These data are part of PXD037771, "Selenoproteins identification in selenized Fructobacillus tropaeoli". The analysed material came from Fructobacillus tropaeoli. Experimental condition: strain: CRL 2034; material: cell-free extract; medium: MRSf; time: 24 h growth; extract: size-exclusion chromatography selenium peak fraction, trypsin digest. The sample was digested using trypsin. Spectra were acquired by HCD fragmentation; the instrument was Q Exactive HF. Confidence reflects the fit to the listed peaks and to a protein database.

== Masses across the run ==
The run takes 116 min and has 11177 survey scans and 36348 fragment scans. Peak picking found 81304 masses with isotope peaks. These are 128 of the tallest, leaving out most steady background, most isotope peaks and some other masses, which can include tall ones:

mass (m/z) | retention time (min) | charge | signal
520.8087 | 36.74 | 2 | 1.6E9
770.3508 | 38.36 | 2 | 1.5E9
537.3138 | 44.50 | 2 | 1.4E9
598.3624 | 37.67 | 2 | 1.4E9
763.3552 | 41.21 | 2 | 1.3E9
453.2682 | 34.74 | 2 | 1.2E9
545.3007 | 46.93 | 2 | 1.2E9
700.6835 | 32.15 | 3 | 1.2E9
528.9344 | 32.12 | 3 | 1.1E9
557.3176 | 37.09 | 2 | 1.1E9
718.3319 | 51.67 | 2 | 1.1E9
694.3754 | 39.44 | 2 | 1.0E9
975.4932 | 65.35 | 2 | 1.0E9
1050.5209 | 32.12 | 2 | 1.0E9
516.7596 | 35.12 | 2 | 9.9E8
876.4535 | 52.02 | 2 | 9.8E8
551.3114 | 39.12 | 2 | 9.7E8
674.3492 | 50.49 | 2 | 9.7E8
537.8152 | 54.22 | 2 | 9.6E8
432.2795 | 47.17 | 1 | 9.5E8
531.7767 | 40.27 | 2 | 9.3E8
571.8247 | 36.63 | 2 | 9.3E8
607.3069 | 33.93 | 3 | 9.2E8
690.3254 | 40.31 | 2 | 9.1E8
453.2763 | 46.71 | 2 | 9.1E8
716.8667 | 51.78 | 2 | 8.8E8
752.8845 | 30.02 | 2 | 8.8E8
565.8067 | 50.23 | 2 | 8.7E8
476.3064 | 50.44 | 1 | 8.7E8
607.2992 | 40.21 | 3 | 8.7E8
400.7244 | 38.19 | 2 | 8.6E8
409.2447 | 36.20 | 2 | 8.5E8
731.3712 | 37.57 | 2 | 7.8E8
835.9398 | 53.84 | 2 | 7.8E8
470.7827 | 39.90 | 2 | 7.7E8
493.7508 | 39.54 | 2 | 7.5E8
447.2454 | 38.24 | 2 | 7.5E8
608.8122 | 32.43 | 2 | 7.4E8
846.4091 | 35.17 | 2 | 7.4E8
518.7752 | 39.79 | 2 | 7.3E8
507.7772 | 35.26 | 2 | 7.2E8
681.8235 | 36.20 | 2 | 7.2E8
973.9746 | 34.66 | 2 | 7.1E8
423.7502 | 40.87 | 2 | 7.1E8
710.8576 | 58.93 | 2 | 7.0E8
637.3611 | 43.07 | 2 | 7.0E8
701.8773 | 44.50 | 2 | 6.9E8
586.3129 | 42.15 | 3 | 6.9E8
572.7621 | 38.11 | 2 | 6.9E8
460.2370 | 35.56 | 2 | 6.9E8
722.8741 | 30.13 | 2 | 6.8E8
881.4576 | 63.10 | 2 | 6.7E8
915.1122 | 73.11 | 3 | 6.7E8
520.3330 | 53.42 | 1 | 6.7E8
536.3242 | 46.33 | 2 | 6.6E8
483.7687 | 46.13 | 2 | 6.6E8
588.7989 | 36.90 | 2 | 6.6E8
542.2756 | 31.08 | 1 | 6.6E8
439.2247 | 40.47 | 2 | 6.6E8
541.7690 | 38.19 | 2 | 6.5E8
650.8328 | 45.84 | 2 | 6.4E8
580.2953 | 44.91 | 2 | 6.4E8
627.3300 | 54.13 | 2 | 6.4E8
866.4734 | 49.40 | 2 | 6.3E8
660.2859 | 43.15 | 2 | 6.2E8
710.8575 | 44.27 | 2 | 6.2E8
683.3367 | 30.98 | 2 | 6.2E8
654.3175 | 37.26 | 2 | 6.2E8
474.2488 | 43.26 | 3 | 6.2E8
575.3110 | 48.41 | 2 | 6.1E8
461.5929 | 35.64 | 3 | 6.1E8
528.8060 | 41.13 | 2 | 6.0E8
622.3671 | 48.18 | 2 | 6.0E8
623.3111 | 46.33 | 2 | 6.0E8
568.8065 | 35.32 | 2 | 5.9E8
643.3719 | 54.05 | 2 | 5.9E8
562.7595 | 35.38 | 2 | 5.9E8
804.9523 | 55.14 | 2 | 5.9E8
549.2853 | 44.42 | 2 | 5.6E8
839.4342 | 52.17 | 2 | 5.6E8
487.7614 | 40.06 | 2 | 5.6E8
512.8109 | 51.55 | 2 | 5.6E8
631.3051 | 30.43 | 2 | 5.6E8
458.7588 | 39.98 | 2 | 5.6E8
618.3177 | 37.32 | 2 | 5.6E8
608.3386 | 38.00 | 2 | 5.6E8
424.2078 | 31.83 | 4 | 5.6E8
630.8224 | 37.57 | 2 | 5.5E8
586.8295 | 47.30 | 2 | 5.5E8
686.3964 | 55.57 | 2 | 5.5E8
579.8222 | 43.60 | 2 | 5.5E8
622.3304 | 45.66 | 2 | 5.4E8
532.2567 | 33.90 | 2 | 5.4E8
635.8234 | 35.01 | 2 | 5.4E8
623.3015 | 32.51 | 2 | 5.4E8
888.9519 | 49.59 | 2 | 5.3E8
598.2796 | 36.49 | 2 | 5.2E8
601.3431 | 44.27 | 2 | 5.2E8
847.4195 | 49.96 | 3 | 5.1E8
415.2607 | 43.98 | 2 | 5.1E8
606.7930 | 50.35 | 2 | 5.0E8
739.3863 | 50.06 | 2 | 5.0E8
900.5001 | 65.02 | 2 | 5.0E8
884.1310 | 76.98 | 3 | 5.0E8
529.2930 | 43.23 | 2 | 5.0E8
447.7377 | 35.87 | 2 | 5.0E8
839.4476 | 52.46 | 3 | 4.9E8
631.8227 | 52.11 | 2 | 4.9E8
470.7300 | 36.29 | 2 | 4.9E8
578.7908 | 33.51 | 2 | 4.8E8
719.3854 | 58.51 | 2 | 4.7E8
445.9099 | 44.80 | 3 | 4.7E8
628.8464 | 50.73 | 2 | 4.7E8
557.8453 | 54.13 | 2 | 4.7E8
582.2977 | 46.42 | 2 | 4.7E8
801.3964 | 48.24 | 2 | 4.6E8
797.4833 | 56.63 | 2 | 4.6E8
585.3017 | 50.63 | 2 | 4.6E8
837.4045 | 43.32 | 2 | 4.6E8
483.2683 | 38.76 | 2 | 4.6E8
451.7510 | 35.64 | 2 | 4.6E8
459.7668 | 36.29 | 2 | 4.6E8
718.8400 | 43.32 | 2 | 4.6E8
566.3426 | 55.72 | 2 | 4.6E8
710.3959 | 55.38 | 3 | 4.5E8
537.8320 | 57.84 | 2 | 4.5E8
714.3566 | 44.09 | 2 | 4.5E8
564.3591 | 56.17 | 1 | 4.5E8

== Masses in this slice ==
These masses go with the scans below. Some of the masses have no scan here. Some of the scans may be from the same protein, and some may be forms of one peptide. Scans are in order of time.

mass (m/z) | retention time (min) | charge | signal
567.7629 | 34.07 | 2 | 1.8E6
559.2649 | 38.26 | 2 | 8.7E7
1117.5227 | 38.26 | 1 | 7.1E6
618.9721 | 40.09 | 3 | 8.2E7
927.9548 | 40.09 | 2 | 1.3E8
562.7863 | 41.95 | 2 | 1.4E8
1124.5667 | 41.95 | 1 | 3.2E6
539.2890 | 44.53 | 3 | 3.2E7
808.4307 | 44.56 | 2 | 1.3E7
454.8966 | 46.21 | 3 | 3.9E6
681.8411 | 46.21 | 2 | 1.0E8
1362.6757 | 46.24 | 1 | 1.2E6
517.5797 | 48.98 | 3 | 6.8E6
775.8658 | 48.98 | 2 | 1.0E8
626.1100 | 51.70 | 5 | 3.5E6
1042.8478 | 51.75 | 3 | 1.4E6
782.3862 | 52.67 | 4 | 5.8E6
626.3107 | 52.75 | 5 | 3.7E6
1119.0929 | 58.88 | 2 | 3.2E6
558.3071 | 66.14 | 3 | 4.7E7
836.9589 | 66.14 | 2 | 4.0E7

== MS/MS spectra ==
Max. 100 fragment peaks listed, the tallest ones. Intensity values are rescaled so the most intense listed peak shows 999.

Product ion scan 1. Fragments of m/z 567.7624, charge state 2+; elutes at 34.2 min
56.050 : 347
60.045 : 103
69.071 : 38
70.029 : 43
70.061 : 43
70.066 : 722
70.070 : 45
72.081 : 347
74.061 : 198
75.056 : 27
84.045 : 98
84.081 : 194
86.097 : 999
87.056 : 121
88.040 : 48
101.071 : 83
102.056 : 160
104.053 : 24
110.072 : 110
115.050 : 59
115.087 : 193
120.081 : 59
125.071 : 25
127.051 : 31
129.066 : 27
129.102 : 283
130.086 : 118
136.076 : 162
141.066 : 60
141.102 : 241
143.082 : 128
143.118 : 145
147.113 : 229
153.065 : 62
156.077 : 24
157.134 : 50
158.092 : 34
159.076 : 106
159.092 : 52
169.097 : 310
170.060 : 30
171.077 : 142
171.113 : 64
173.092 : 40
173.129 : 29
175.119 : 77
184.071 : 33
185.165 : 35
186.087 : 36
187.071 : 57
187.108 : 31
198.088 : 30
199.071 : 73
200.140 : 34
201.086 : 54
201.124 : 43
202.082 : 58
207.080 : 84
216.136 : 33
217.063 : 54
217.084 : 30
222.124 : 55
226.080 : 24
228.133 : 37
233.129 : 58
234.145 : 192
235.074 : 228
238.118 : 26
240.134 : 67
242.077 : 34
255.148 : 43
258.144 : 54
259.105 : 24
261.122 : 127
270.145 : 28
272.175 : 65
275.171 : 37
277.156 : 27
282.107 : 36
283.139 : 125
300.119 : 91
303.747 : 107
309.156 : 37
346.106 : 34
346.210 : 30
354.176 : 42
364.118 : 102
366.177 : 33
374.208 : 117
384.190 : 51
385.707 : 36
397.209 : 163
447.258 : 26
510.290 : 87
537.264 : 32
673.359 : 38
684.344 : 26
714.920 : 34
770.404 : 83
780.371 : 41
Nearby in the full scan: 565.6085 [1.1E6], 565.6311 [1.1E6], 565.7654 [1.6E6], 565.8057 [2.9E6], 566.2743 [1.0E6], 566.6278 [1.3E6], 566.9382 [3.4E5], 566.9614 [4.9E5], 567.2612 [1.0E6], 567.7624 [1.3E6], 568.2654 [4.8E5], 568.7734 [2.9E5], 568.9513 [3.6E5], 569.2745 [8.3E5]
Candidates, best first:
#1 M[+15.9949]SEPYLYSK picked at isotope +1, 0.99
From: Amino acid ABC transporter substrate-binding protein (FTRO_0041350, A0A3F3H1B6)
Annotated peaks: 60.045 [imm. S], 70.066 [imm. P], 84.045 [imm. E-H2O], 84.081 [imm. K-NH3], 86.097 [imm. L/I], 102.056 [imm. E], 104.053 [imm. M], 129.102 [y1-H2O], 130.086 [y1-NH3], 136.076 [imm. Y], 147.113 [y1], 171.077 [b2-CH4SO], 207.080 [a2], 216.136 [y2-H2O], 217.063 [b2-H2O], 234.145 [y2], 235.074 [b2], 300.119 [b3-CH4SO], 346.106 [b3-H2O], 364.118 [b3], 374.208 [int PYL], 385.707 [y6++], 397.209 [y3], 510.290 [y4], 673.359 [y5], 770.404 [y6]

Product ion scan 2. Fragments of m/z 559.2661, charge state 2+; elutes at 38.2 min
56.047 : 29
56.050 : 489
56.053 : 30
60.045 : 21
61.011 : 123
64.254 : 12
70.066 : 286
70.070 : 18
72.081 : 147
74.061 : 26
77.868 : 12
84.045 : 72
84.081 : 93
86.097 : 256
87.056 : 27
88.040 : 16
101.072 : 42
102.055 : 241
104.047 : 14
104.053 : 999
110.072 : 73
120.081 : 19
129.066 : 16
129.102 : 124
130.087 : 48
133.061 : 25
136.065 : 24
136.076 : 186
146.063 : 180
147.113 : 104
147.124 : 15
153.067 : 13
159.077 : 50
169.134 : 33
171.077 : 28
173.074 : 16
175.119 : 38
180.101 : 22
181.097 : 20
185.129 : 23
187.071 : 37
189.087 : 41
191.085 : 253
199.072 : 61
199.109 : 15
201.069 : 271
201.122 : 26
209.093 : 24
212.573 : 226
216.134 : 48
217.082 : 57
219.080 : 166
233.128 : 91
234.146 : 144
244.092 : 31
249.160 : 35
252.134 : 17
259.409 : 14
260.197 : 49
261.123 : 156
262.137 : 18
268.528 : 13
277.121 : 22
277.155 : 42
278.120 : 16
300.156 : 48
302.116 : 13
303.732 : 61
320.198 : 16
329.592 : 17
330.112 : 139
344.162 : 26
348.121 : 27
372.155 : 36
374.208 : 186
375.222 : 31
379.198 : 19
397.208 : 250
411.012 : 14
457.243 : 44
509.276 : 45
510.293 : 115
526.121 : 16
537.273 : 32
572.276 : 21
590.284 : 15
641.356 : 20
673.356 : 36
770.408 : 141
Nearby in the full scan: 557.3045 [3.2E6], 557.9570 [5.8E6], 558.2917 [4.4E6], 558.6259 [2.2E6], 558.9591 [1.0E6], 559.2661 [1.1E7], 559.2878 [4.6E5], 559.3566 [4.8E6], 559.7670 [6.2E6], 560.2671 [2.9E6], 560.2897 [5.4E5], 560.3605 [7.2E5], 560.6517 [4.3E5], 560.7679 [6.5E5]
Candidates, best first:
#1 MSEPYLYSK, 0.99
From: Amino acid ABC transporter substrate-binding protein (FTRO_0041350, A0A3F3H1B6)
Annotated peaks: 60.045 [imm. S], 70.066 [imm. P], 84.045 [imm. E-H2O], 84.081 [imm. K-NH3], 86.097 [imm. L/I], 102.055 [imm. E], 104.053 [imm. M], 129.102 [y1-H2O], 130.087 [y1-NH3], 136.076 [imm. Y], 147.113 [y1], 189.087 [int SE-CO], 191.085 [a2], 199.072 [int SE-H2O], 201.069 [b2-H2O], 216.134 [y2-H2O], 217.082 [int SE], 219.080 [b2], 233.128 [int PY-CO], 234.146 [y2], 249.160 [int YL-CO], 261.123 [int PY], 277.155 [int YL], 330.112 [b3-H2O], 348.121 [b3], 374.208 [int PYL], 379.198 [y3-H2O], 397.208 [y3], 510.293 [y4], 537.273 [int PYLY], 673.356 [y5], 770.408 [y6]

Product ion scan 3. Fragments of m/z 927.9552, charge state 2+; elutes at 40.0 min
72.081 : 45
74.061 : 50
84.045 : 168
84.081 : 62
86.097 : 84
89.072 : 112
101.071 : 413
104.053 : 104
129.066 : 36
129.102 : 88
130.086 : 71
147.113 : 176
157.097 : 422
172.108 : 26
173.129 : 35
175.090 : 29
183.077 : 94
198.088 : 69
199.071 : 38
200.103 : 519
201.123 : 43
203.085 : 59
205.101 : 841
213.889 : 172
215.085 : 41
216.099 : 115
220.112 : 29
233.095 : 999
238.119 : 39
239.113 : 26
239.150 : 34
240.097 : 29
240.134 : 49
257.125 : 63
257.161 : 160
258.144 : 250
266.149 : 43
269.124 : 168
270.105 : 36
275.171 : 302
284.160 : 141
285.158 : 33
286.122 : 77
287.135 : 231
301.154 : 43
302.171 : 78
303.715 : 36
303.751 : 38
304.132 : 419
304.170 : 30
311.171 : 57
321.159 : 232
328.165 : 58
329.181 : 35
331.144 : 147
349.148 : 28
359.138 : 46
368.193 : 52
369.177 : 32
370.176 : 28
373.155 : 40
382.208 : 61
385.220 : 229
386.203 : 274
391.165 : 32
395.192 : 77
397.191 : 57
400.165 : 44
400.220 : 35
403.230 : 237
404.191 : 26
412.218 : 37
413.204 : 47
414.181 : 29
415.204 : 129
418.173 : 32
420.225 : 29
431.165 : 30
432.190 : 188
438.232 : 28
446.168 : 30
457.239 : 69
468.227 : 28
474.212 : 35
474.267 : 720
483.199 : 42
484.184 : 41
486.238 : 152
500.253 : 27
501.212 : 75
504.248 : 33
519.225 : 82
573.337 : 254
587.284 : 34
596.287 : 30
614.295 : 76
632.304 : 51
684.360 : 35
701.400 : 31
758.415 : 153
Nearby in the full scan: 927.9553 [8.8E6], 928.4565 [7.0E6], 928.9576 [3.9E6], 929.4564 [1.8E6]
Candidates, best first:
#1 TMAQSLTSNYGQVAQQK, 0.99
From: Amino acid ABC transporter substrate-binding protein (FTRO_0041350, A0A3F3H1B6)
Annotated peaks: 72.081 [imm. V], 74.061 [a1], 84.045 [imm. Q-NH3], 84.081 [imm. K-NH3], 86.097 [imm. L/I], 101.071 [imm. Q], 104.053 [imm. M], 129.102 [y1-H2O], 130.086 [y1-NH3], 147.113 [y1], 172.108 [int AQ-CO], 173.129 [int SL-CO], 175.090 [int MA-CO], 198.088 [int QS-H2O], 200.103 [int AQ], 201.123 [int SL], 203.085 [int MA], 205.101 [a2], 215.085 [b2-H2O], 216.099 [int QS], 233.095 [b2], 257.125 [int QQ], 257.161 [y2-H2O], 258.144 [y2-NH3], 269.124 [int AQS-H2O], 275.171 [y2], 284.160 [int SLT-H2O], 285.158 [int GQV], 286.122 [b3-H2O], 287.135 [int AQS], 302.171 [int SLT], 304.132 [b3], 311.171 [int QSL-H2O], 329.181 [int QSL], 331.144 [int MAQ], 349.148 [int YGQ], 385.220 [y3-H2O], 386.203 [y3-NH3], 400.220 [int AQSL], 403.230 [y3], 414.181 [b4-H2O], 418.173 [int MAQS], 432.190 [b4], 457.239 [y4-NH3], 474.267 [y4], 501.212 [b5-H2O], 519.225 [b5], 573.337 [y5], 614.295 [b6-H2O], 632.304 [b6], 701.400 [y6], 758.415 [y7]

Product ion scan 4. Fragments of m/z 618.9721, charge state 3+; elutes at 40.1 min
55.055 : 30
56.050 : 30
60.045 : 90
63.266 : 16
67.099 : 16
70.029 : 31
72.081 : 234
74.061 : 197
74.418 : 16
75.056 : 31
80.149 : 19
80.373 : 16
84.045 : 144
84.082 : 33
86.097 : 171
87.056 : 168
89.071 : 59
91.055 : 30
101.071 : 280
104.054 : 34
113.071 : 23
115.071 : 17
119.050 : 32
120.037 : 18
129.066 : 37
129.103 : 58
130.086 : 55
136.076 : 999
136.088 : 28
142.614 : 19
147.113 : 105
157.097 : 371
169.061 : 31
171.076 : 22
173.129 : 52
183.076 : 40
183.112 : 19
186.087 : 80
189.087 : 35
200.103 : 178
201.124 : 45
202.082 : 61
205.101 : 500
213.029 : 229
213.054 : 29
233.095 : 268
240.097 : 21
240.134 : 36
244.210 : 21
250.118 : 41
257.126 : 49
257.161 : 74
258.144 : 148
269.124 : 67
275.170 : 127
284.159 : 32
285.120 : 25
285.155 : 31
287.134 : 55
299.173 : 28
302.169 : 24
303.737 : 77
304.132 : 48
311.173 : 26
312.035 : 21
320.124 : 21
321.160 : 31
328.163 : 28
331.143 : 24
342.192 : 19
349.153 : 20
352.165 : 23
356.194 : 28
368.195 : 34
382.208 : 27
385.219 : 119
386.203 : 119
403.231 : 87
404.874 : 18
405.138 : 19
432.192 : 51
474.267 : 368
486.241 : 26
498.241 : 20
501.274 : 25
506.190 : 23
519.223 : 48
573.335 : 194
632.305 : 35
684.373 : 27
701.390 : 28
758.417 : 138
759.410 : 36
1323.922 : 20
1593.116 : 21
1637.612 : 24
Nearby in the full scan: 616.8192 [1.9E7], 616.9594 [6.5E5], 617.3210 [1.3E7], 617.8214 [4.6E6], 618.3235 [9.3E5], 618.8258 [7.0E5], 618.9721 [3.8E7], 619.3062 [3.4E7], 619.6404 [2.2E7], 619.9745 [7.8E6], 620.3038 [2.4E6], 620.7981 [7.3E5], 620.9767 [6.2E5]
The same neutral mass as scan 3, at another charge and at about the same time. The peaks in common include that scan's b6, y1, y2, y3, y4, y5, y6 and y7.
Candidates, best first:
#1 TMAQSLTSNYGQVAQQK, 0.99
From: Amino acid ABC transporter substrate-binding protein (FTRO_0041350, A0A3F3H1B6)
Annotated peaks: 60.045 [imm. S], 72.081 [imm. V], 74.061 [y1++], 84.045 [imm. Q-NH3], 84.082 [imm. K-NH3], 86.097 [imm. L/I], 87.056 [imm. N], 101.071 [imm. Q], 104.054 [imm. M], 129.103 [y1-H2O], 130.086 [y1-NH3], 136.076 [imm. Y], 147.113 [y1], 171.076 [int TS-H2O], 173.129 [int SL-CO], 183.112 [int SL-H2O], 186.087 [int GQ], 189.087 [int TS], 200.103 [int AQ], 201.124 [int SL], 202.082 [int SN], 205.101 [a2], 233.095 [b2], 257.126 [int QQ], 257.161 [y2-H2O], 258.144 [y2-NH3], 269.124 [int AQS-H2O], 275.170 [y2], 284.159 [int SLT-H2O], 285.155 [int GQV], 287.134 [int AQS], 299.173 [int QVA], 302.169 [int SLT], 304.132 [b3], 328.163 [int AQQ], 331.143 [int MAQ], 349.153 [int YGQ], 356.194 [int GQVA], 385.219 [y3-H2O], 386.203 [y3-NH3], 403.231 [y3], 432.192 [b4], 474.267 [y4], 519.223 [b5], 573.335 [y5], 632.305 [b6], 684.373 [y6-NH3], 701.390 [y6], 758.417 [y7]

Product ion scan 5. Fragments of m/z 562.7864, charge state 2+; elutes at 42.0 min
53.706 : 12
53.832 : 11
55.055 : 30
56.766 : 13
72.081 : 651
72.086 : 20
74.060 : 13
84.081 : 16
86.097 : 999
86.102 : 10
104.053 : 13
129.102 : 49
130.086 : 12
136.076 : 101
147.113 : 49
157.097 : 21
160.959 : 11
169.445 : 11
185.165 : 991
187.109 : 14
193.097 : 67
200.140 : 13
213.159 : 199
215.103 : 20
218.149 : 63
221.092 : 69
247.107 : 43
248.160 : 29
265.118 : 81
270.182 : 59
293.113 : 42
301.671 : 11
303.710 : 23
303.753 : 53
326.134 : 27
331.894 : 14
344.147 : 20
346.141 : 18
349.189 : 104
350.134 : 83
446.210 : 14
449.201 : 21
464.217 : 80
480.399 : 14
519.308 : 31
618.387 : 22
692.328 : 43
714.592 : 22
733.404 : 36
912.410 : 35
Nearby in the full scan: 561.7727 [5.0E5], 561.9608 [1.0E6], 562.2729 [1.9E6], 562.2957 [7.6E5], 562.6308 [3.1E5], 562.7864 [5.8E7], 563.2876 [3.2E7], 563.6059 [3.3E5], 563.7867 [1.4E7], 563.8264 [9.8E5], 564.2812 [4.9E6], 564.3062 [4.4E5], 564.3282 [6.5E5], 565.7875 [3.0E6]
Candidates, best first:
#1 LVGYEVDMAK, 0.99
From: Amino acid ABC transporter substrate-binding protein (FTRO_0041350, A0A3F3H1B6)
Annotated peaks: 72.081 [imm. V], 84.081 [imm. K-NH3], 86.097 [imm. L/I], 104.053 [imm. M], 129.102 [y1-H2O], 130.086 [y1-NH3], 136.076 [imm. Y], 147.113 [y1], 157.097 [int VG], 185.165 [a2], 187.109 [int VD-CO], 193.097 [int GY-CO], 200.140 [y2-H2O], 213.159 [b2], 215.103 [int VD], 218.149 [y2], 221.092 [int GY], 265.118 [int YE-CO], 270.182 [b3], 293.113 [int YE], 326.134 [int EVD-H2O], 344.147 [int EVD], 346.141 [int VDM], 349.189 [y3], 350.134 [int GYE], 446.210 [y4-H2O], 449.201 [int VGYE], 464.217 [y4], 692.328 [y6], 912.410 [y8]

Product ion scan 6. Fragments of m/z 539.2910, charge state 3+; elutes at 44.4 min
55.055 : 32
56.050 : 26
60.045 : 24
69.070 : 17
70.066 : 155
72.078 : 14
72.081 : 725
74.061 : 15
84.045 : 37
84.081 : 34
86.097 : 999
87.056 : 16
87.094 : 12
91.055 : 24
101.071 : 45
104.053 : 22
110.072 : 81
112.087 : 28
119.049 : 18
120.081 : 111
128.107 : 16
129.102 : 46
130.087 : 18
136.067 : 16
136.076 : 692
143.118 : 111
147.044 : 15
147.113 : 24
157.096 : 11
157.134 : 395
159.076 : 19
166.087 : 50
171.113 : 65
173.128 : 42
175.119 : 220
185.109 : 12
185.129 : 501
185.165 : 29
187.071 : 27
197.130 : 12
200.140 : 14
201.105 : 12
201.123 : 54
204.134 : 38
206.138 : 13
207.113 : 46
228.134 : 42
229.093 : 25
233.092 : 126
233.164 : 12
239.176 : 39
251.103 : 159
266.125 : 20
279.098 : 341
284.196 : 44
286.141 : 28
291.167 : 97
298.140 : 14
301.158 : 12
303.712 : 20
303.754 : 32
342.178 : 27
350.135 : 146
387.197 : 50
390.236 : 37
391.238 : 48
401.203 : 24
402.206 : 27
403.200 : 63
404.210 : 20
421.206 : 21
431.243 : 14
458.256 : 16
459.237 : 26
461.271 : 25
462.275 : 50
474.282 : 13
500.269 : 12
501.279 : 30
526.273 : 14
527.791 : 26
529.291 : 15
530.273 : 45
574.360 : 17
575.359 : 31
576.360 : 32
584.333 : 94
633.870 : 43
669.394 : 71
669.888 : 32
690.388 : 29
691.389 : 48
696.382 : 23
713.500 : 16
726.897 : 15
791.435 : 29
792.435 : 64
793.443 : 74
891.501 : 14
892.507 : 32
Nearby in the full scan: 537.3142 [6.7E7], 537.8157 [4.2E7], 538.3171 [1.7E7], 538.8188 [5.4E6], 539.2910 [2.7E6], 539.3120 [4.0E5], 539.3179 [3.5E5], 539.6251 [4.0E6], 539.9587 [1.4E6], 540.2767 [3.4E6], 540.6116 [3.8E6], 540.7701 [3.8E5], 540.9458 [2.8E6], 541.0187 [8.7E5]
Candidates, best first:
#1 YDAVINNIGIRPDR, 0.99
From: Amino acid ABC transporter substrate-binding protein (FTRO_0041350, A0A3F3H1B6)
Annotated peaks: 70.066 [imm. P], 72.081 [imm. V], 86.097 [imm. L/I], 87.056 [imm. N], 112.087 [imm. R-NH3], 136.076 [imm. Y], 143.118 [int AV-CO], 159.076 [int DA-CO], 171.113 [int AV], 175.119 [y1], 187.071 [int DA], 200.140 [int IN-CO], 228.134 [int IN], 229.093 [int NN], 251.103 [a2], 279.098 [b2], 284.196 [int AVI], 286.141 [int DAV], 342.178 [int INN], 350.135 [b3], 387.197 [y3], 526.273 [y4-NH3], 527.791 [y9++], 584.333 [y10++], 633.870 [y11++], 696.382 [y6-NH3], 726.897 [y13++]

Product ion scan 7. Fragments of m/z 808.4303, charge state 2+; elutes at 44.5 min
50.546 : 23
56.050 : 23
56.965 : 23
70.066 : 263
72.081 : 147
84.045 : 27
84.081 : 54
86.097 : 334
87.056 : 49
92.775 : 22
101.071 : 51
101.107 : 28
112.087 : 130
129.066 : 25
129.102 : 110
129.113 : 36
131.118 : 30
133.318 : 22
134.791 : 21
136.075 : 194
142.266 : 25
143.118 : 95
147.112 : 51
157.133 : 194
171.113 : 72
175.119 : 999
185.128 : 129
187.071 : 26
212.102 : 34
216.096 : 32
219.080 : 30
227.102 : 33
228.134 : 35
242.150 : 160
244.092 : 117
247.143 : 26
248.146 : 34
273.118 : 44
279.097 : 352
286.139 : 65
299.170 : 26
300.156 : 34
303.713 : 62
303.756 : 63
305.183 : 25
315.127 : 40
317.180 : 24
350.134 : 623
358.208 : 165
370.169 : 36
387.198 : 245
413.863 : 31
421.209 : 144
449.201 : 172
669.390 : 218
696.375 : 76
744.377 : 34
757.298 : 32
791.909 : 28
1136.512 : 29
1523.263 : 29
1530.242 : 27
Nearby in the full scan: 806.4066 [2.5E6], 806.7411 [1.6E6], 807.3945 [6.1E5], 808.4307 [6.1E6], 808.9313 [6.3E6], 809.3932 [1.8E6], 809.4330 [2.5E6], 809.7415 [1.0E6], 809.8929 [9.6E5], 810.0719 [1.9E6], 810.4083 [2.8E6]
The same neutral mass as scan 6, at another charge and at about the same time. The peaks in common include that scan's b2, b3, y1 and y3.
Candidates, best first:
#1 YDAVINNIGIRPDR, 0.90
From: Amino acid ABC transporter substrate-binding protein (FTRO_0041350, A0A3F3H1B6)
Annotated peaks: 70.066 [imm. P], 72.081 [imm. V], 86.097 [imm. L/I], 87.056 [imm. N], 112.087 [imm. R-NH3], 129.113 [imm. R], 136.075 [imm. Y], 143.118 [int AV-CO], 171.113 [int AV], 175.119 [y1], 187.071 [int DA], 228.134 [int IN], 273.118 [y2-NH3], 279.097 [b2], 286.139 [int DAV], 350.134 [b3], 370.169 [y3-NH3], 387.198 [y3], 421.209 [a4], 449.201 [b4], 669.390 [y12++], 696.375 [y6-NH3]

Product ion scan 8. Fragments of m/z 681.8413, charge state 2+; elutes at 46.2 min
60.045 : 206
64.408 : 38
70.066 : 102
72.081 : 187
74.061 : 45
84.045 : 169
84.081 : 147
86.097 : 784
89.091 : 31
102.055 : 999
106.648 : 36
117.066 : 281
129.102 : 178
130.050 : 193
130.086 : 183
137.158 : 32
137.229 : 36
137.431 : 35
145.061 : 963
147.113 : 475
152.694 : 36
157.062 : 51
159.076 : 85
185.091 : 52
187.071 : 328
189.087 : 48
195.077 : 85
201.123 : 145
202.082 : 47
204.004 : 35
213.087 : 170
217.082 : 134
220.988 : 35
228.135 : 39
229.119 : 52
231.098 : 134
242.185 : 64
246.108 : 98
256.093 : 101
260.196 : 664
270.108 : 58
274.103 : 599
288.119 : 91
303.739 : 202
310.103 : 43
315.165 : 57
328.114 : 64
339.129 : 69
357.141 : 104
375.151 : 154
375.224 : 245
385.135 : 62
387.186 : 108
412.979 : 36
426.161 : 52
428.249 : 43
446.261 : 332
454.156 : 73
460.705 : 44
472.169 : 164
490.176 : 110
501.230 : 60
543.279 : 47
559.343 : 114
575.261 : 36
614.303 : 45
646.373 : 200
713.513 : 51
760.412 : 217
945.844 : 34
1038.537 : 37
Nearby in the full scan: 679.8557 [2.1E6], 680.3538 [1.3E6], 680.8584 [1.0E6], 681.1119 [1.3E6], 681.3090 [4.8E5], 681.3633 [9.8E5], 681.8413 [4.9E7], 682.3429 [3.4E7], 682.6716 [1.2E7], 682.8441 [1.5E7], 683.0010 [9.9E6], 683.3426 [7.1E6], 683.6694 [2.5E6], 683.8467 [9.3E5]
Candidates, best first:
#1 SGETDLNSLADIK, 0.99
From: Amino acid ABC transporter substrate-binding protein (FTRO_0041350, A0A3F3H1B6)
Annotated peaks: 60.045 [a1], 74.061 [imm. T], 84.045 [imm. E-H2O], 84.081 [imm. K-NH3], 86.097 [imm. L/I], 102.055 [imm. E], 117.066 [a2], 129.102 [y1-H2O], 130.086 [y1-NH3], 145.061 [b2], 147.113 [y1], 159.076 [int GE-CO], 187.071 [int GE], 189.087 [int TD-CO], 201.123 [int SL], 202.082 [int NS], 213.087 [int ET-H2O], 217.082 [int TD], 228.135 [int LN], 229.119 [int DL], 231.098 [int ET], 242.185 [y2-H2O], 246.108 [a3], 256.093 [b3-H2O], 260.196 [y2], 270.108 [int GET-H2O], 274.103 [b3], 288.119 [int GET], 315.165 [int LNS], 357.141 [b4-H2O], 375.151 [b4], 375.224 [y3], 387.186 [int SLAD], 428.249 [y4-H2O], 446.261 [y4], 472.169 [b5-H2O], 490.176 [b5], 559.343 [y5], 646.373 [y6], 760.412 [y7]

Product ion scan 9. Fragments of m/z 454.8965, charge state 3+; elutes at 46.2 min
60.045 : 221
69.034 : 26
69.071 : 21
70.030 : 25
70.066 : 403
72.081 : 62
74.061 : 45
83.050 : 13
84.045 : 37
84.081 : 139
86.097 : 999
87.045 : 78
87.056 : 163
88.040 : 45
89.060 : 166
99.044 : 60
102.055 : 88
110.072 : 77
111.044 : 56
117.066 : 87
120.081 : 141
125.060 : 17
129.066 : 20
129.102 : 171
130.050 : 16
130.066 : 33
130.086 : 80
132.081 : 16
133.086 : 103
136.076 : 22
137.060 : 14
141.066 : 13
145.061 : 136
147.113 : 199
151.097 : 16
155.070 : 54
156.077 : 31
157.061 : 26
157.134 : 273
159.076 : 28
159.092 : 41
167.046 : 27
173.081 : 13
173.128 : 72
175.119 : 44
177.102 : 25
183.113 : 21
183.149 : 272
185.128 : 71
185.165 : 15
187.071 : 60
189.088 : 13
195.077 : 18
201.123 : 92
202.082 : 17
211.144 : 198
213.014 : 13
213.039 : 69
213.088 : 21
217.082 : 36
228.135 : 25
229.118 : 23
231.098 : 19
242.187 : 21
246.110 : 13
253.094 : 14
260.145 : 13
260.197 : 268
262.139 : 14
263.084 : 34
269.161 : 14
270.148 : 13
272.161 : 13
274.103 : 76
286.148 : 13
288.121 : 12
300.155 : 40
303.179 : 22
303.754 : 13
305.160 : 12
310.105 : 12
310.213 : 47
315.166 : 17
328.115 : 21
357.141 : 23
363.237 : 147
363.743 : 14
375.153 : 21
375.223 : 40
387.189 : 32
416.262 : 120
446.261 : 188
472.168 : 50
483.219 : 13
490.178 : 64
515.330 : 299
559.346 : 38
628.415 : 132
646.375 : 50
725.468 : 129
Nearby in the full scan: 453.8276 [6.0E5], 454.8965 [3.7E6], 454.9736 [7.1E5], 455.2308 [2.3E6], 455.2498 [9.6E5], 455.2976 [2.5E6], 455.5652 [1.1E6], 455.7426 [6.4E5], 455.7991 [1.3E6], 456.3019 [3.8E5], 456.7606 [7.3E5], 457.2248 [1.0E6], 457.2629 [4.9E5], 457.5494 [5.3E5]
The same neutral mass as scan 8, at another charge and at about the same time. Recurring here: that scan's b4, b5, y1, y2, y3, y4, y5 and y6.
Candidates, best first:
#1 SGETDLNSLADIK, 0.99
From: Amino acid ABC transporter substrate-binding protein (FTRO_0041350, A0A3F3H1B6)
Annotated peaks: 60.045 [a1], 74.061 [y1++], 84.045 [imm. E-H2O], 84.081 [imm. K-NH3], 86.097 [imm. L/I], 87.056 [imm. N], 88.040 [imm. D], 102.055 [imm. E], 117.066 [a2], 129.102 [y1-H2O], 130.086 [y1-NH3], 145.061 [b2], 147.113 [y1], 242.187 [y2-H2O], 246.110 [a3], 260.197 [y2], 272.161 [int SLA], 274.103 [b3], 288.121 [int GET], 300.155 [int LAD], 315.166 [int LNS], 357.141 [b4-H2O], 375.153 [b4], 375.223 [y3], 387.189 [int SLAD], 446.261 [y4], 472.168 [b5-H2O], 490.178 [b5], 559.346 [y5], 646.375 [y6]

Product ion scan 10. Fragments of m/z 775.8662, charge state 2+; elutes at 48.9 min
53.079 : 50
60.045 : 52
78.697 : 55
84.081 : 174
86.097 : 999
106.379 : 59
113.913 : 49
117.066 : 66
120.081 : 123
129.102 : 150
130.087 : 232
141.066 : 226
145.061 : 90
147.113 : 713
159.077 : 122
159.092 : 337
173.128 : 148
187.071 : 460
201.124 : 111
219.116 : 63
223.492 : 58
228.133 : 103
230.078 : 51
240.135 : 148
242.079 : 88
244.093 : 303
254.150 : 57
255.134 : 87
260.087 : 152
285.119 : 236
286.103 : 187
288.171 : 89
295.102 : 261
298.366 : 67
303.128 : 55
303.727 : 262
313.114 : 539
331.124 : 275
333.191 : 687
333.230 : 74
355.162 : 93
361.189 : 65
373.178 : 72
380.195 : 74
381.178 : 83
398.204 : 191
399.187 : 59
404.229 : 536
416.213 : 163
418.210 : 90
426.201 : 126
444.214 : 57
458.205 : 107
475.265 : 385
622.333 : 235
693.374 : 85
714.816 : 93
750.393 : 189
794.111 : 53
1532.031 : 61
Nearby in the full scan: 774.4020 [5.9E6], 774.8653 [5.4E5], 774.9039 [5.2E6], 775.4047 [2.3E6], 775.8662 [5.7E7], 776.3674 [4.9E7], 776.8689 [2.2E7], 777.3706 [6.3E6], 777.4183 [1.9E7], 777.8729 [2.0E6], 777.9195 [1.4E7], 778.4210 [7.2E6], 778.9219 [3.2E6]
Candidates, best first:
#1 ADGSLNDQGAFAAWK, 0.99
From: Amino acid ABC transporter substrate-binding protein (FTRO_0041350, A0A3F3H1B6)
Annotated peaks: 60.045 [imm. S], 84.081 [imm. K-NH3], 86.097 [imm. L/I], 117.066 [int GS-CO], 120.081 [imm. F], 129.102 [y1-H2O], 130.087 [y1-NH3], 145.061 [int GS], 147.113 [y1], 159.077 [a2], 159.092 [imm. W], 173.128 [int SL-CO], 187.071 [b2], 201.124 [int SL], 228.133 [int LN], 230.078 [int ND], 242.079 [int DGS-H2O], 244.093 [b3], 260.087 [int DGS], 303.128 [a4], 313.114 [b4-H2O], 331.124 [b4], 333.191 [y2], 361.189 [int AFAA], 404.229 [y3], 416.213 [a5], 426.201 [b5-H2O], 444.214 [b5], 475.265 [y4], 622.333 [y5], 693.374 [y6], 750.393 [y7]

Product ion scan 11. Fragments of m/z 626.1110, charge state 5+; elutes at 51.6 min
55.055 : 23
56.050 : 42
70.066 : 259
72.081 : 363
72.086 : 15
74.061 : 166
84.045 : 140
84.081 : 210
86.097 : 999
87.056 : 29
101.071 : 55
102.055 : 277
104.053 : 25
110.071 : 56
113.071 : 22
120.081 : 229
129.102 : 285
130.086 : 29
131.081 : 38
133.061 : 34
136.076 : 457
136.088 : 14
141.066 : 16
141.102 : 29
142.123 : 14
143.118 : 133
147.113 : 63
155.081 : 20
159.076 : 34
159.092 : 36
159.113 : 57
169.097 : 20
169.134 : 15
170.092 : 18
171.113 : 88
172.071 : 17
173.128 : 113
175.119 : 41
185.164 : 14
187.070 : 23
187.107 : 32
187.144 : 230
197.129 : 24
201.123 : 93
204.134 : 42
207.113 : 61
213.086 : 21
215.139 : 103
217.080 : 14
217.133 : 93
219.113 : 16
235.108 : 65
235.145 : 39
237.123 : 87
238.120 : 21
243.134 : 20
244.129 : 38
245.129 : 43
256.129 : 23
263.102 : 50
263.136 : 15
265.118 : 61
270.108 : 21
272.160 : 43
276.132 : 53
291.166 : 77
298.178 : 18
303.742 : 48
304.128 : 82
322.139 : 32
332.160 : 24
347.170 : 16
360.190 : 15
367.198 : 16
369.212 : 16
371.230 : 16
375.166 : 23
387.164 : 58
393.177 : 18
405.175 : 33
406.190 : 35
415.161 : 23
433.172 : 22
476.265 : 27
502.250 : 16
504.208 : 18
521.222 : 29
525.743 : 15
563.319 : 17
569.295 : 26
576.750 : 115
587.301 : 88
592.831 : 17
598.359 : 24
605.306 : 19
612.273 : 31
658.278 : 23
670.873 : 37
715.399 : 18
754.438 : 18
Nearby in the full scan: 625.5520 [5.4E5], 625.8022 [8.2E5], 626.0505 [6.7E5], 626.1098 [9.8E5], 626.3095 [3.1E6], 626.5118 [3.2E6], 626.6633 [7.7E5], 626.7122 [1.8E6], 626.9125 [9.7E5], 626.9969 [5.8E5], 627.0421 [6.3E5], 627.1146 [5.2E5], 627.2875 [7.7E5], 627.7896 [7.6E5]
Candidates, best first:
#1 KDETIKPGTLTVGLEGTYAPFSYHDDSGK, 0.90
From: Amino acid ABC transporter substrate-binding protein (FTRO_0041350, A0A3F3H1B6)
Annotated peaks: 70.066 [imm. P], 72.081 [imm. V], 74.061 [y1++], 84.045 [imm. E-H2O], 84.081 [imm. K-NH3], 86.097 [imm. L/I], 102.055 [imm. E], 110.071 [imm. H], 120.081 [imm. F], 129.102 [y1-H2O], 130.086 [y1-NH3], 131.081 [int GT-CO], 136.076 [imm. Y], 141.066 [int GT-H2O], 141.102 [int AP-CO], 143.118 [int GL-CO], 147.113 [y1], 155.081 [int PG], 159.076 [int GT], 169.097 [int AP], 171.113 [int GL], 173.128 [int TV-CO], 187.070 [int EG], 187.107 [y2-NH3], 187.144 [int TI-CO], 197.129 [int TI-H2O], 201.123 [int TV], 204.134 [y2], 207.113 [int YA-CO], 215.139 [int TI], 217.133 [int PF-CO], 235.108 [int YA], 237.123 [int TY-CO], 238.120 [int PGT-H2O], 243.134 [int LE], 244.129 [b2], 245.129 [int PF], 256.129 [int PGT], 265.118 [int TY], 272.160 [int GTL], 291.166 [y3], 304.128 [int GTY-H2O], 322.139 [int GTY], 332.160 [int YAP], 369.212 [int PGTL], 371.230 [int LTVG], 393.177 [int GTYA], 406.190 [y4], 521.222 [y5], 569.295 [b5-H2O], 576.750 [y10++], 587.301 [b5], 592.831 [b11++], 612.273 [y11++], 658.278 [y6], 670.873 [b13++], 715.399 [b6]

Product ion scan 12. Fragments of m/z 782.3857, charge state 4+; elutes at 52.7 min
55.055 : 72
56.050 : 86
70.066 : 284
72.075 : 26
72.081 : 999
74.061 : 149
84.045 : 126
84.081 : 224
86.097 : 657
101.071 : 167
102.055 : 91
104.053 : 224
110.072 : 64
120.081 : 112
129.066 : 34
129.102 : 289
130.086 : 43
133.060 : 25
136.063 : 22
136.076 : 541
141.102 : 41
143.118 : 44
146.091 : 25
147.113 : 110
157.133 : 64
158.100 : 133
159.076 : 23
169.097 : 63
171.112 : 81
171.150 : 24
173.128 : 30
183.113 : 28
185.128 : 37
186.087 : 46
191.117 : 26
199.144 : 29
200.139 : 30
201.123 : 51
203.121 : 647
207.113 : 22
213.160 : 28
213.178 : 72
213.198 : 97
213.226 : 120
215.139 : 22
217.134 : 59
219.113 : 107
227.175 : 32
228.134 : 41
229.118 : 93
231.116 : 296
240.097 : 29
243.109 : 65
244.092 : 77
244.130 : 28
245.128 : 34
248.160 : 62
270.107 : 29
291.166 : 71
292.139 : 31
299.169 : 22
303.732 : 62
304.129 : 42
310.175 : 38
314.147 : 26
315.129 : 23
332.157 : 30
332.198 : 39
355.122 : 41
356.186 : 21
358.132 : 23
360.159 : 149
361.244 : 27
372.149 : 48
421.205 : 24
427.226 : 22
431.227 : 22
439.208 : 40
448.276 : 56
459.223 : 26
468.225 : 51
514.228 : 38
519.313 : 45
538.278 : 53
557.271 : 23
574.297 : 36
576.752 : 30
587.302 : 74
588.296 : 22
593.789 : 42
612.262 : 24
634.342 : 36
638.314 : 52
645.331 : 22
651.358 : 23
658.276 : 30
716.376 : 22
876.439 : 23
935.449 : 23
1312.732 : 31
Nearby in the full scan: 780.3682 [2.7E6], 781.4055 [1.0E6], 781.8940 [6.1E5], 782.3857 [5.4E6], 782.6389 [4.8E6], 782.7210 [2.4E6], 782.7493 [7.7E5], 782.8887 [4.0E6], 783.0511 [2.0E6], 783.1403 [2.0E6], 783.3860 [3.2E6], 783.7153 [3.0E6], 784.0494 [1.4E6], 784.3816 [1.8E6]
Same neutral mass as scan 11, at another charge. Recurring here: scan 11's b2, b5, y1, y1++, y3, y6, y10++ and y11++.
Candidates, best first:
#1 KDETIKPGTLTVGLEGTYAPFSYHDDSGK, 0.90
From: Amino acid ABC transporter substrate-binding protein (FTRO_0041350, A0A3F3H1B6)
Annotated peaks: 70.066 [imm. P], 72.081 [imm. V], 74.061 [y1++], 84.045 [imm. E-H2O], 84.081 [imm. K-NH3], 86.097 [imm. L/I], 102.055 [imm. E], 110.072 [imm. H], 120.081 [imm. F], 129.102 [y1-H2O], 130.086 [y1-NH3], 136.076 [imm. Y], 147.113 [y1], 244.130 [b2], 291.166 [y3], 576.752 [y10++], 587.302 [b5], 612.262 [y11++], 658.276 [y6]

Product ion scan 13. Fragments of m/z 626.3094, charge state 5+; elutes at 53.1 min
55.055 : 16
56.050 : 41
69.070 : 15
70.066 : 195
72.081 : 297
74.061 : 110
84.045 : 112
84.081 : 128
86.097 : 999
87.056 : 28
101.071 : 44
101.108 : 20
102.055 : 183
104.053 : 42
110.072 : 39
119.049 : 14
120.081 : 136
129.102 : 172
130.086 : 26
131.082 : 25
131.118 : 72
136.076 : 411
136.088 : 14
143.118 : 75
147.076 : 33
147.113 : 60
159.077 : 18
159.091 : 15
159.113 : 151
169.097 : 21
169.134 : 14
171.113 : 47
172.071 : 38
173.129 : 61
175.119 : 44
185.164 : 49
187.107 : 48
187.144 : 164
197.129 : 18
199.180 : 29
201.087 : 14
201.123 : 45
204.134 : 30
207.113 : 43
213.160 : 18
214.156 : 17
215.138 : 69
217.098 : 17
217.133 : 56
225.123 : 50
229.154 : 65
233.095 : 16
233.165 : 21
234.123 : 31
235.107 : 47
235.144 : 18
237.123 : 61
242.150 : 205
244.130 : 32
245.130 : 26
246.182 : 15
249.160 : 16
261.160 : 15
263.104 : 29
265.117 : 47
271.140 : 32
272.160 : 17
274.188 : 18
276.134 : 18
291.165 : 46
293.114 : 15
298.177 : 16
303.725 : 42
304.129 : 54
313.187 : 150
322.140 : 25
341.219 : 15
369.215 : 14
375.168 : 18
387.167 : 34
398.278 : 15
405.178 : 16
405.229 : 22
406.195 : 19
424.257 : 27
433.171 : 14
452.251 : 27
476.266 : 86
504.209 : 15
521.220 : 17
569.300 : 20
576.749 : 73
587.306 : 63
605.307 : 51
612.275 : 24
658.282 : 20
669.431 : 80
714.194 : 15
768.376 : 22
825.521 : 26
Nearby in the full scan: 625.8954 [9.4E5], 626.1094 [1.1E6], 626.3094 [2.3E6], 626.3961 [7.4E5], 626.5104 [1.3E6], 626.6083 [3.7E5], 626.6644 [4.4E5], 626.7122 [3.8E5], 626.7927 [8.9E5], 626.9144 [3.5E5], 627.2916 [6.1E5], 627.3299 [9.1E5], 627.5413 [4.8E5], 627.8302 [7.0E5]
Candidates, best first:
#1 KDETIKPGTLTVGLEGTYAPFSYHDDSGK picked at isotope +1, 0.85
From: Amino acid ABC transporter substrate-binding protein (FTRO_0041350, A0A3F3H1B6)
Annotated peaks: 70.066 [imm. P], 72.081 [imm. V], 74.061 [y1++], 84.045 [imm. E-H2O], 84.081 [imm. K-NH3], 86.097 [imm. L/I], 101.108 [a1], 102.055 [imm. E], 110.072 [imm. H], 120.081 [imm. F], 129.102 [y1-H2O], 130.086 [y1-NH3], 131.082 [int GT-CO], 136.076 [imm. Y], 143.118 [int GL-CO], 147.113 [y1], 159.077 [int GT], 169.097 [int AP], 171.113 [int GL], 173.129 [int TV-CO], 187.107 [y2-NH3], 187.144 [int TI-CO], 197.129 [int TI-H2O], 201.123 [int TV], 204.134 [y2], 207.113 [int YA-CO], 215.138 [int TI], 217.133 [int PF-CO], 235.107 [int YA], 237.123 [int TY-CO], 244.130 [b2], 245.130 [int PF], 265.117 [int TY], 272.160 [int GTL], 291.165 [y3], 304.129 [int GTY-H2O], 322.140 [int GTY], 369.215 [int PGTL], 406.195 [y4], 521.220 [y5], 569.300 [b5-H2O], 576.749 [y10++], 587.306 [b5], 612.275 [y11++], 658.282 [y6]

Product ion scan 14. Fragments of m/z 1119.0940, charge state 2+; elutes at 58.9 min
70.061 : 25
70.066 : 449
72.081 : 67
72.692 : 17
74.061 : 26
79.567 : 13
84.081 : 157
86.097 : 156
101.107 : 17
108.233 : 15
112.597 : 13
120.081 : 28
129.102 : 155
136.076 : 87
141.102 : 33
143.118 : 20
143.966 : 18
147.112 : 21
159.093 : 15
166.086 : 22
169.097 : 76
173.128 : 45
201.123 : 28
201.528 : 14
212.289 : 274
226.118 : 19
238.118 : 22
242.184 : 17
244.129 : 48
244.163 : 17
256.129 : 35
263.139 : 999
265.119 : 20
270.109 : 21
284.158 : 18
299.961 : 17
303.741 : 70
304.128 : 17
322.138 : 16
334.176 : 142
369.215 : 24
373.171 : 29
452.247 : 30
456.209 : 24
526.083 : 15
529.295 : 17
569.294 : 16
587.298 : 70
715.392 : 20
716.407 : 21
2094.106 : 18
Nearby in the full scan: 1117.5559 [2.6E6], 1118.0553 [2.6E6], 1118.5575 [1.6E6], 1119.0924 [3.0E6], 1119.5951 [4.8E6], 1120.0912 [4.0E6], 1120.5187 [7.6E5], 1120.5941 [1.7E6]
Compared with scan 11, this peptide measures about 889.35 Da lighter. Recurring here: scan 11's b2, b5 and b6.
Candidates, best first:
#1 KDETIKPGTLTVGLEGTYAPF, 0.90
From: Amino acid ABC transporter substrate-binding protein (FTRO_0041350, A0A3F3H1B6)
Annotated peaks: 70.066 [imm. P], 72.081 [imm. V], 74.061 [imm. T], 84.081 [imm. K-NH3], 86.097 [imm. L/I], 101.107 [a1], 120.081 [imm. F], 136.076 [imm. Y], 141.102 [int AP-CO], 166.086 [y1], 169.097 [int AP], 173.128 [int TV-CO], 201.123 [int TV], 226.118 [b2-H2O], 238.118 [int PGT-H2O], 242.184 [int IK], 244.129 [b2], 256.129 [int PGT], 263.139 [y2], 265.119 [int TY], 304.128 [int GTY-H2O], 322.138 [int GTY], 334.176 [y3], 369.215 [int PGTL], 373.171 [b3], 456.209 [b4-H2O], 569.294 [b5-H2O], 587.298 [b5], 715.392 [b6]

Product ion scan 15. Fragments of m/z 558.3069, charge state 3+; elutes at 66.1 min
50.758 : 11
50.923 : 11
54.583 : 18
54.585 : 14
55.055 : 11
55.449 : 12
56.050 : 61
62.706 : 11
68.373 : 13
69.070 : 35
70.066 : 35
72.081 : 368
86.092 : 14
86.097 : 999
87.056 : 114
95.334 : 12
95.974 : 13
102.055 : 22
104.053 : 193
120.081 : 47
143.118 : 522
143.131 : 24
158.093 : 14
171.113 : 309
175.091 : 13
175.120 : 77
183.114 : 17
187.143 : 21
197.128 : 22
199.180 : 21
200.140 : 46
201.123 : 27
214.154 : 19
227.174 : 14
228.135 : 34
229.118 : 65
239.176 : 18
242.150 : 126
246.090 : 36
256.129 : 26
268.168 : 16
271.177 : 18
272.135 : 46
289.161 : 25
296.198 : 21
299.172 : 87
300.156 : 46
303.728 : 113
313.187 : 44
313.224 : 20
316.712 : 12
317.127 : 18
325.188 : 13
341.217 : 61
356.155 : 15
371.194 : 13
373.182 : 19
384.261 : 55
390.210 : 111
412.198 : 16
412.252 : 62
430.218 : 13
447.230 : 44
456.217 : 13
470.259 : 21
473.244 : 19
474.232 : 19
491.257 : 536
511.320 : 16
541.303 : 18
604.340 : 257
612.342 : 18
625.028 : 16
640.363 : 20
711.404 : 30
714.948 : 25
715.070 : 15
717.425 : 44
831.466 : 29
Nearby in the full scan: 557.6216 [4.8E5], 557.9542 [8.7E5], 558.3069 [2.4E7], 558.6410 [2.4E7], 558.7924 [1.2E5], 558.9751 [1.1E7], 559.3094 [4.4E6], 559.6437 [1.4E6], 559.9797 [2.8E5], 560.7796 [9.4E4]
Candidates, best first:
#1 AVAGIVEAMNLITTNR, 0.99
From: Amino acid ABC transporter substrate-binding protein (FTRO_0041350, A0A3F3H1B6)
Annotated peaks: 72.081 [imm. V], 86.097 [imm. L/I], 87.056 [imm. N], 102.055 [imm. E], 104.053 [imm. M], 143.118 [a2], 158.093 [y1-NH3], 171.113 [b2], 175.120 [y1], 199.180 [int LI-CO], 200.140 [int NL-CO], 201.123 [int VE-CO], 214.154 [a3], 227.174 [int LI], 228.135 [int NL], 229.118 [int VE], 242.150 [b3], 246.090 [int MN], 271.177 [a4], 272.135 [y2-NH3], 289.161 [y2], 299.172 [b4], 300.156 [int VEA], 317.127 [int AMN], 341.217 [int NLI], 373.182 [y3-NH3], 384.261 [a5], 390.210 [y3], 412.252 [b5], 473.244 [y4-H2O], 474.232 [y4-NH3], 491.257 [y4], 511.320 [b6], 604.340 [y5], 640.363 [b7], 711.404 [b8], 717.425 [y6], 831.466 [y7]

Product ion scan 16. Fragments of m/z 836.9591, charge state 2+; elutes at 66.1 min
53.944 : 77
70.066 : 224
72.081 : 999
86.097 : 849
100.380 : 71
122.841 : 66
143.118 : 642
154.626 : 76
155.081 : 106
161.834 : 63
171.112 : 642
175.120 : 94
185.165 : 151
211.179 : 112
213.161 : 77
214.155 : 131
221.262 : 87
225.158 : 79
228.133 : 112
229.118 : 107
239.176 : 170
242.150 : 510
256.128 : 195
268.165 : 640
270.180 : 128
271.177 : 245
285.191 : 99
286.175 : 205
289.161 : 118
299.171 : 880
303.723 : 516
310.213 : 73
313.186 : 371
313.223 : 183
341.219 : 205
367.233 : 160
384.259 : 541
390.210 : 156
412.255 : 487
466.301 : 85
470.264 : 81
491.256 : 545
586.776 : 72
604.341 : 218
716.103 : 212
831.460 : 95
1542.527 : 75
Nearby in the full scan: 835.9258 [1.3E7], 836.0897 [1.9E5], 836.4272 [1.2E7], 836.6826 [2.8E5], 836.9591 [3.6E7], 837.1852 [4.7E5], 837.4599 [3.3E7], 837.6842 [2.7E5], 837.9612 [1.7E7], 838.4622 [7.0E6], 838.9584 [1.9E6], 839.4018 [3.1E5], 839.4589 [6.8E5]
Same neutral mass as scan 15, at another charge and at about the same time. Recurring here: that scan's b4, b5, y1, y2, y3, y4, y5 and y7.
Candidates, best first:
#1 AVAGIVEAMNLITTNR, 0.99
From: Amino acid ABC transporter substrate-binding protein (FTRO_0041350, A0A3F3H1B6)
Annotated peaks: 72.081 [imm. V], 86.097 [imm. L/I], 143.118 [a2], 171.112 [b2], 175.120 [y1], 185.165 [int IV-CO], 213.161 [int IV], 214.155 [a3], 228.133 [int NL], 229.118 [int VE], 242.150 [b3], 270.180 [int GIV], 271.177 [a4], 289.161 [y2], 299.171 [b4], 341.219 [int NLI], 384.259 [a5], 390.210 [y3], 412.255 [b5], 491.256 [y4], 604.341 [y5], 831.460 [y7]

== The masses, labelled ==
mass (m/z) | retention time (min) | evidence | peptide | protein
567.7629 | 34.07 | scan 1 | M[+15.9949]SEPYLYSK picked at isotope +1 | Amino acid ABC transporter substrate-binding protein (A0A3F3H1B6)
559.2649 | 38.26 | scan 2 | MSEPYLYSK | Amino acid ABC transporter substrate-binding protein (A0A3F3H1B6)
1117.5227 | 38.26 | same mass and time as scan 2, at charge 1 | MSEPYLYSK | Amino acid ABC transporter substrate-binding protein (A0A3F3H1B6)
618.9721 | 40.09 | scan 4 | TMAQSLTSNYGQVAQQK | Amino acid ABC transporter substrate-binding protein (A0A3F3H1B6)
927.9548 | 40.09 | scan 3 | TMAQSLTSNYGQVAQQK | Amino acid ABC transporter substrate-binding protein (A0A3F3H1B6)
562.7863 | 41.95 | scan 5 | LVGYEVDMAK | Amino acid ABC transporter substrate-binding protein (A0A3F3H1B6)
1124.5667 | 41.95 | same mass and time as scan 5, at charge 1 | LVGYEVDMAK | Amino acid ABC transporter substrate-binding protein (A0A3F3H1B6)
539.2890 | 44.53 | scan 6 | YDAVINNIGIRPDR | Amino acid ABC transporter substrate-binding protein (A0A3F3H1B6)
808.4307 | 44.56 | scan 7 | YDAVINNIGIRPDR | Amino acid ABC transporter substrate-binding protein (A0A3F3H1B6)
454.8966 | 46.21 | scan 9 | SGETDLNSLADIK | Amino acid ABC transporter substrate-binding protein (A0A3F3H1B6)
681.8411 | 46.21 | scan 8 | SGETDLNSLADIK | Amino acid ABC transporter substrate-binding protein (A0A3F3H1B6)
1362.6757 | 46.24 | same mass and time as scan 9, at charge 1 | SGETDLNSLADIK | Amino acid ABC transporter substrate-binding protein (A0A3F3H1B6)
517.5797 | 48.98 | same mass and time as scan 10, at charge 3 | ADGSLNDQGAFAAWK | Amino acid ABC transporter substrate-binding protein (A0A3F3H1B6)
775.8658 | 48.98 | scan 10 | ADGSLNDQGAFAAWK | Amino acid ABC transporter substrate-binding protein (A0A3F3H1B6)
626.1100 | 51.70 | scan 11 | KDETIKPGTLTVGLEGTYAPFSYHDDSGK | Amino acid ABC transporter substrate-binding protein (A0A3F3H1B6)
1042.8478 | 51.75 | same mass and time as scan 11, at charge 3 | KDETIKPGTLTVGLEGTYAPFSYHDDSGK | Amino acid ABC transporter substrate-binding protein (A0A3F3H1B6)
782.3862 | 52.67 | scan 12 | KDETIKPGTLTVGLEGTYAPFSYHDDSGK | Amino acid ABC transporter substrate-binding protein (A0A3F3H1B6)
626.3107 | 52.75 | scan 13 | KDETIKPGTLTVGLEGTYAPFSYHDDSGK picked at isotope +1 | Amino acid ABC transporter substrate-binding protein (A0A3F3H1B6)
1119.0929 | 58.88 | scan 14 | KDETIKPGTLTVGLEGTYAPF | Amino acid ABC transporter substrate-binding protein (A0A3F3H1B6)
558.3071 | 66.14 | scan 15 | AVAGIVEAMNLITTNR | Amino acid ABC transporter substrate-binding protein (A0A3F3H1B6)
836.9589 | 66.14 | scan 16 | AVAGIVEAMNLITTNR | Amino acid ABC transporter substrate-binding protein (A0A3F3H1B6)

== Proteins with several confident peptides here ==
- Scans 1, 2, 3, 4, 5, 6, 7, 8, 9, 10, 11, 12, 13, 14, 15 and 16: 9 peptides of Amino acid ABC transporter substrate-binding protein (FTRO_0041350, A0A3F3H1B6). These scans cover residues 30-68, 97-110, 116-124, 131-143, 146-162 and 168-198 of its 263 residues.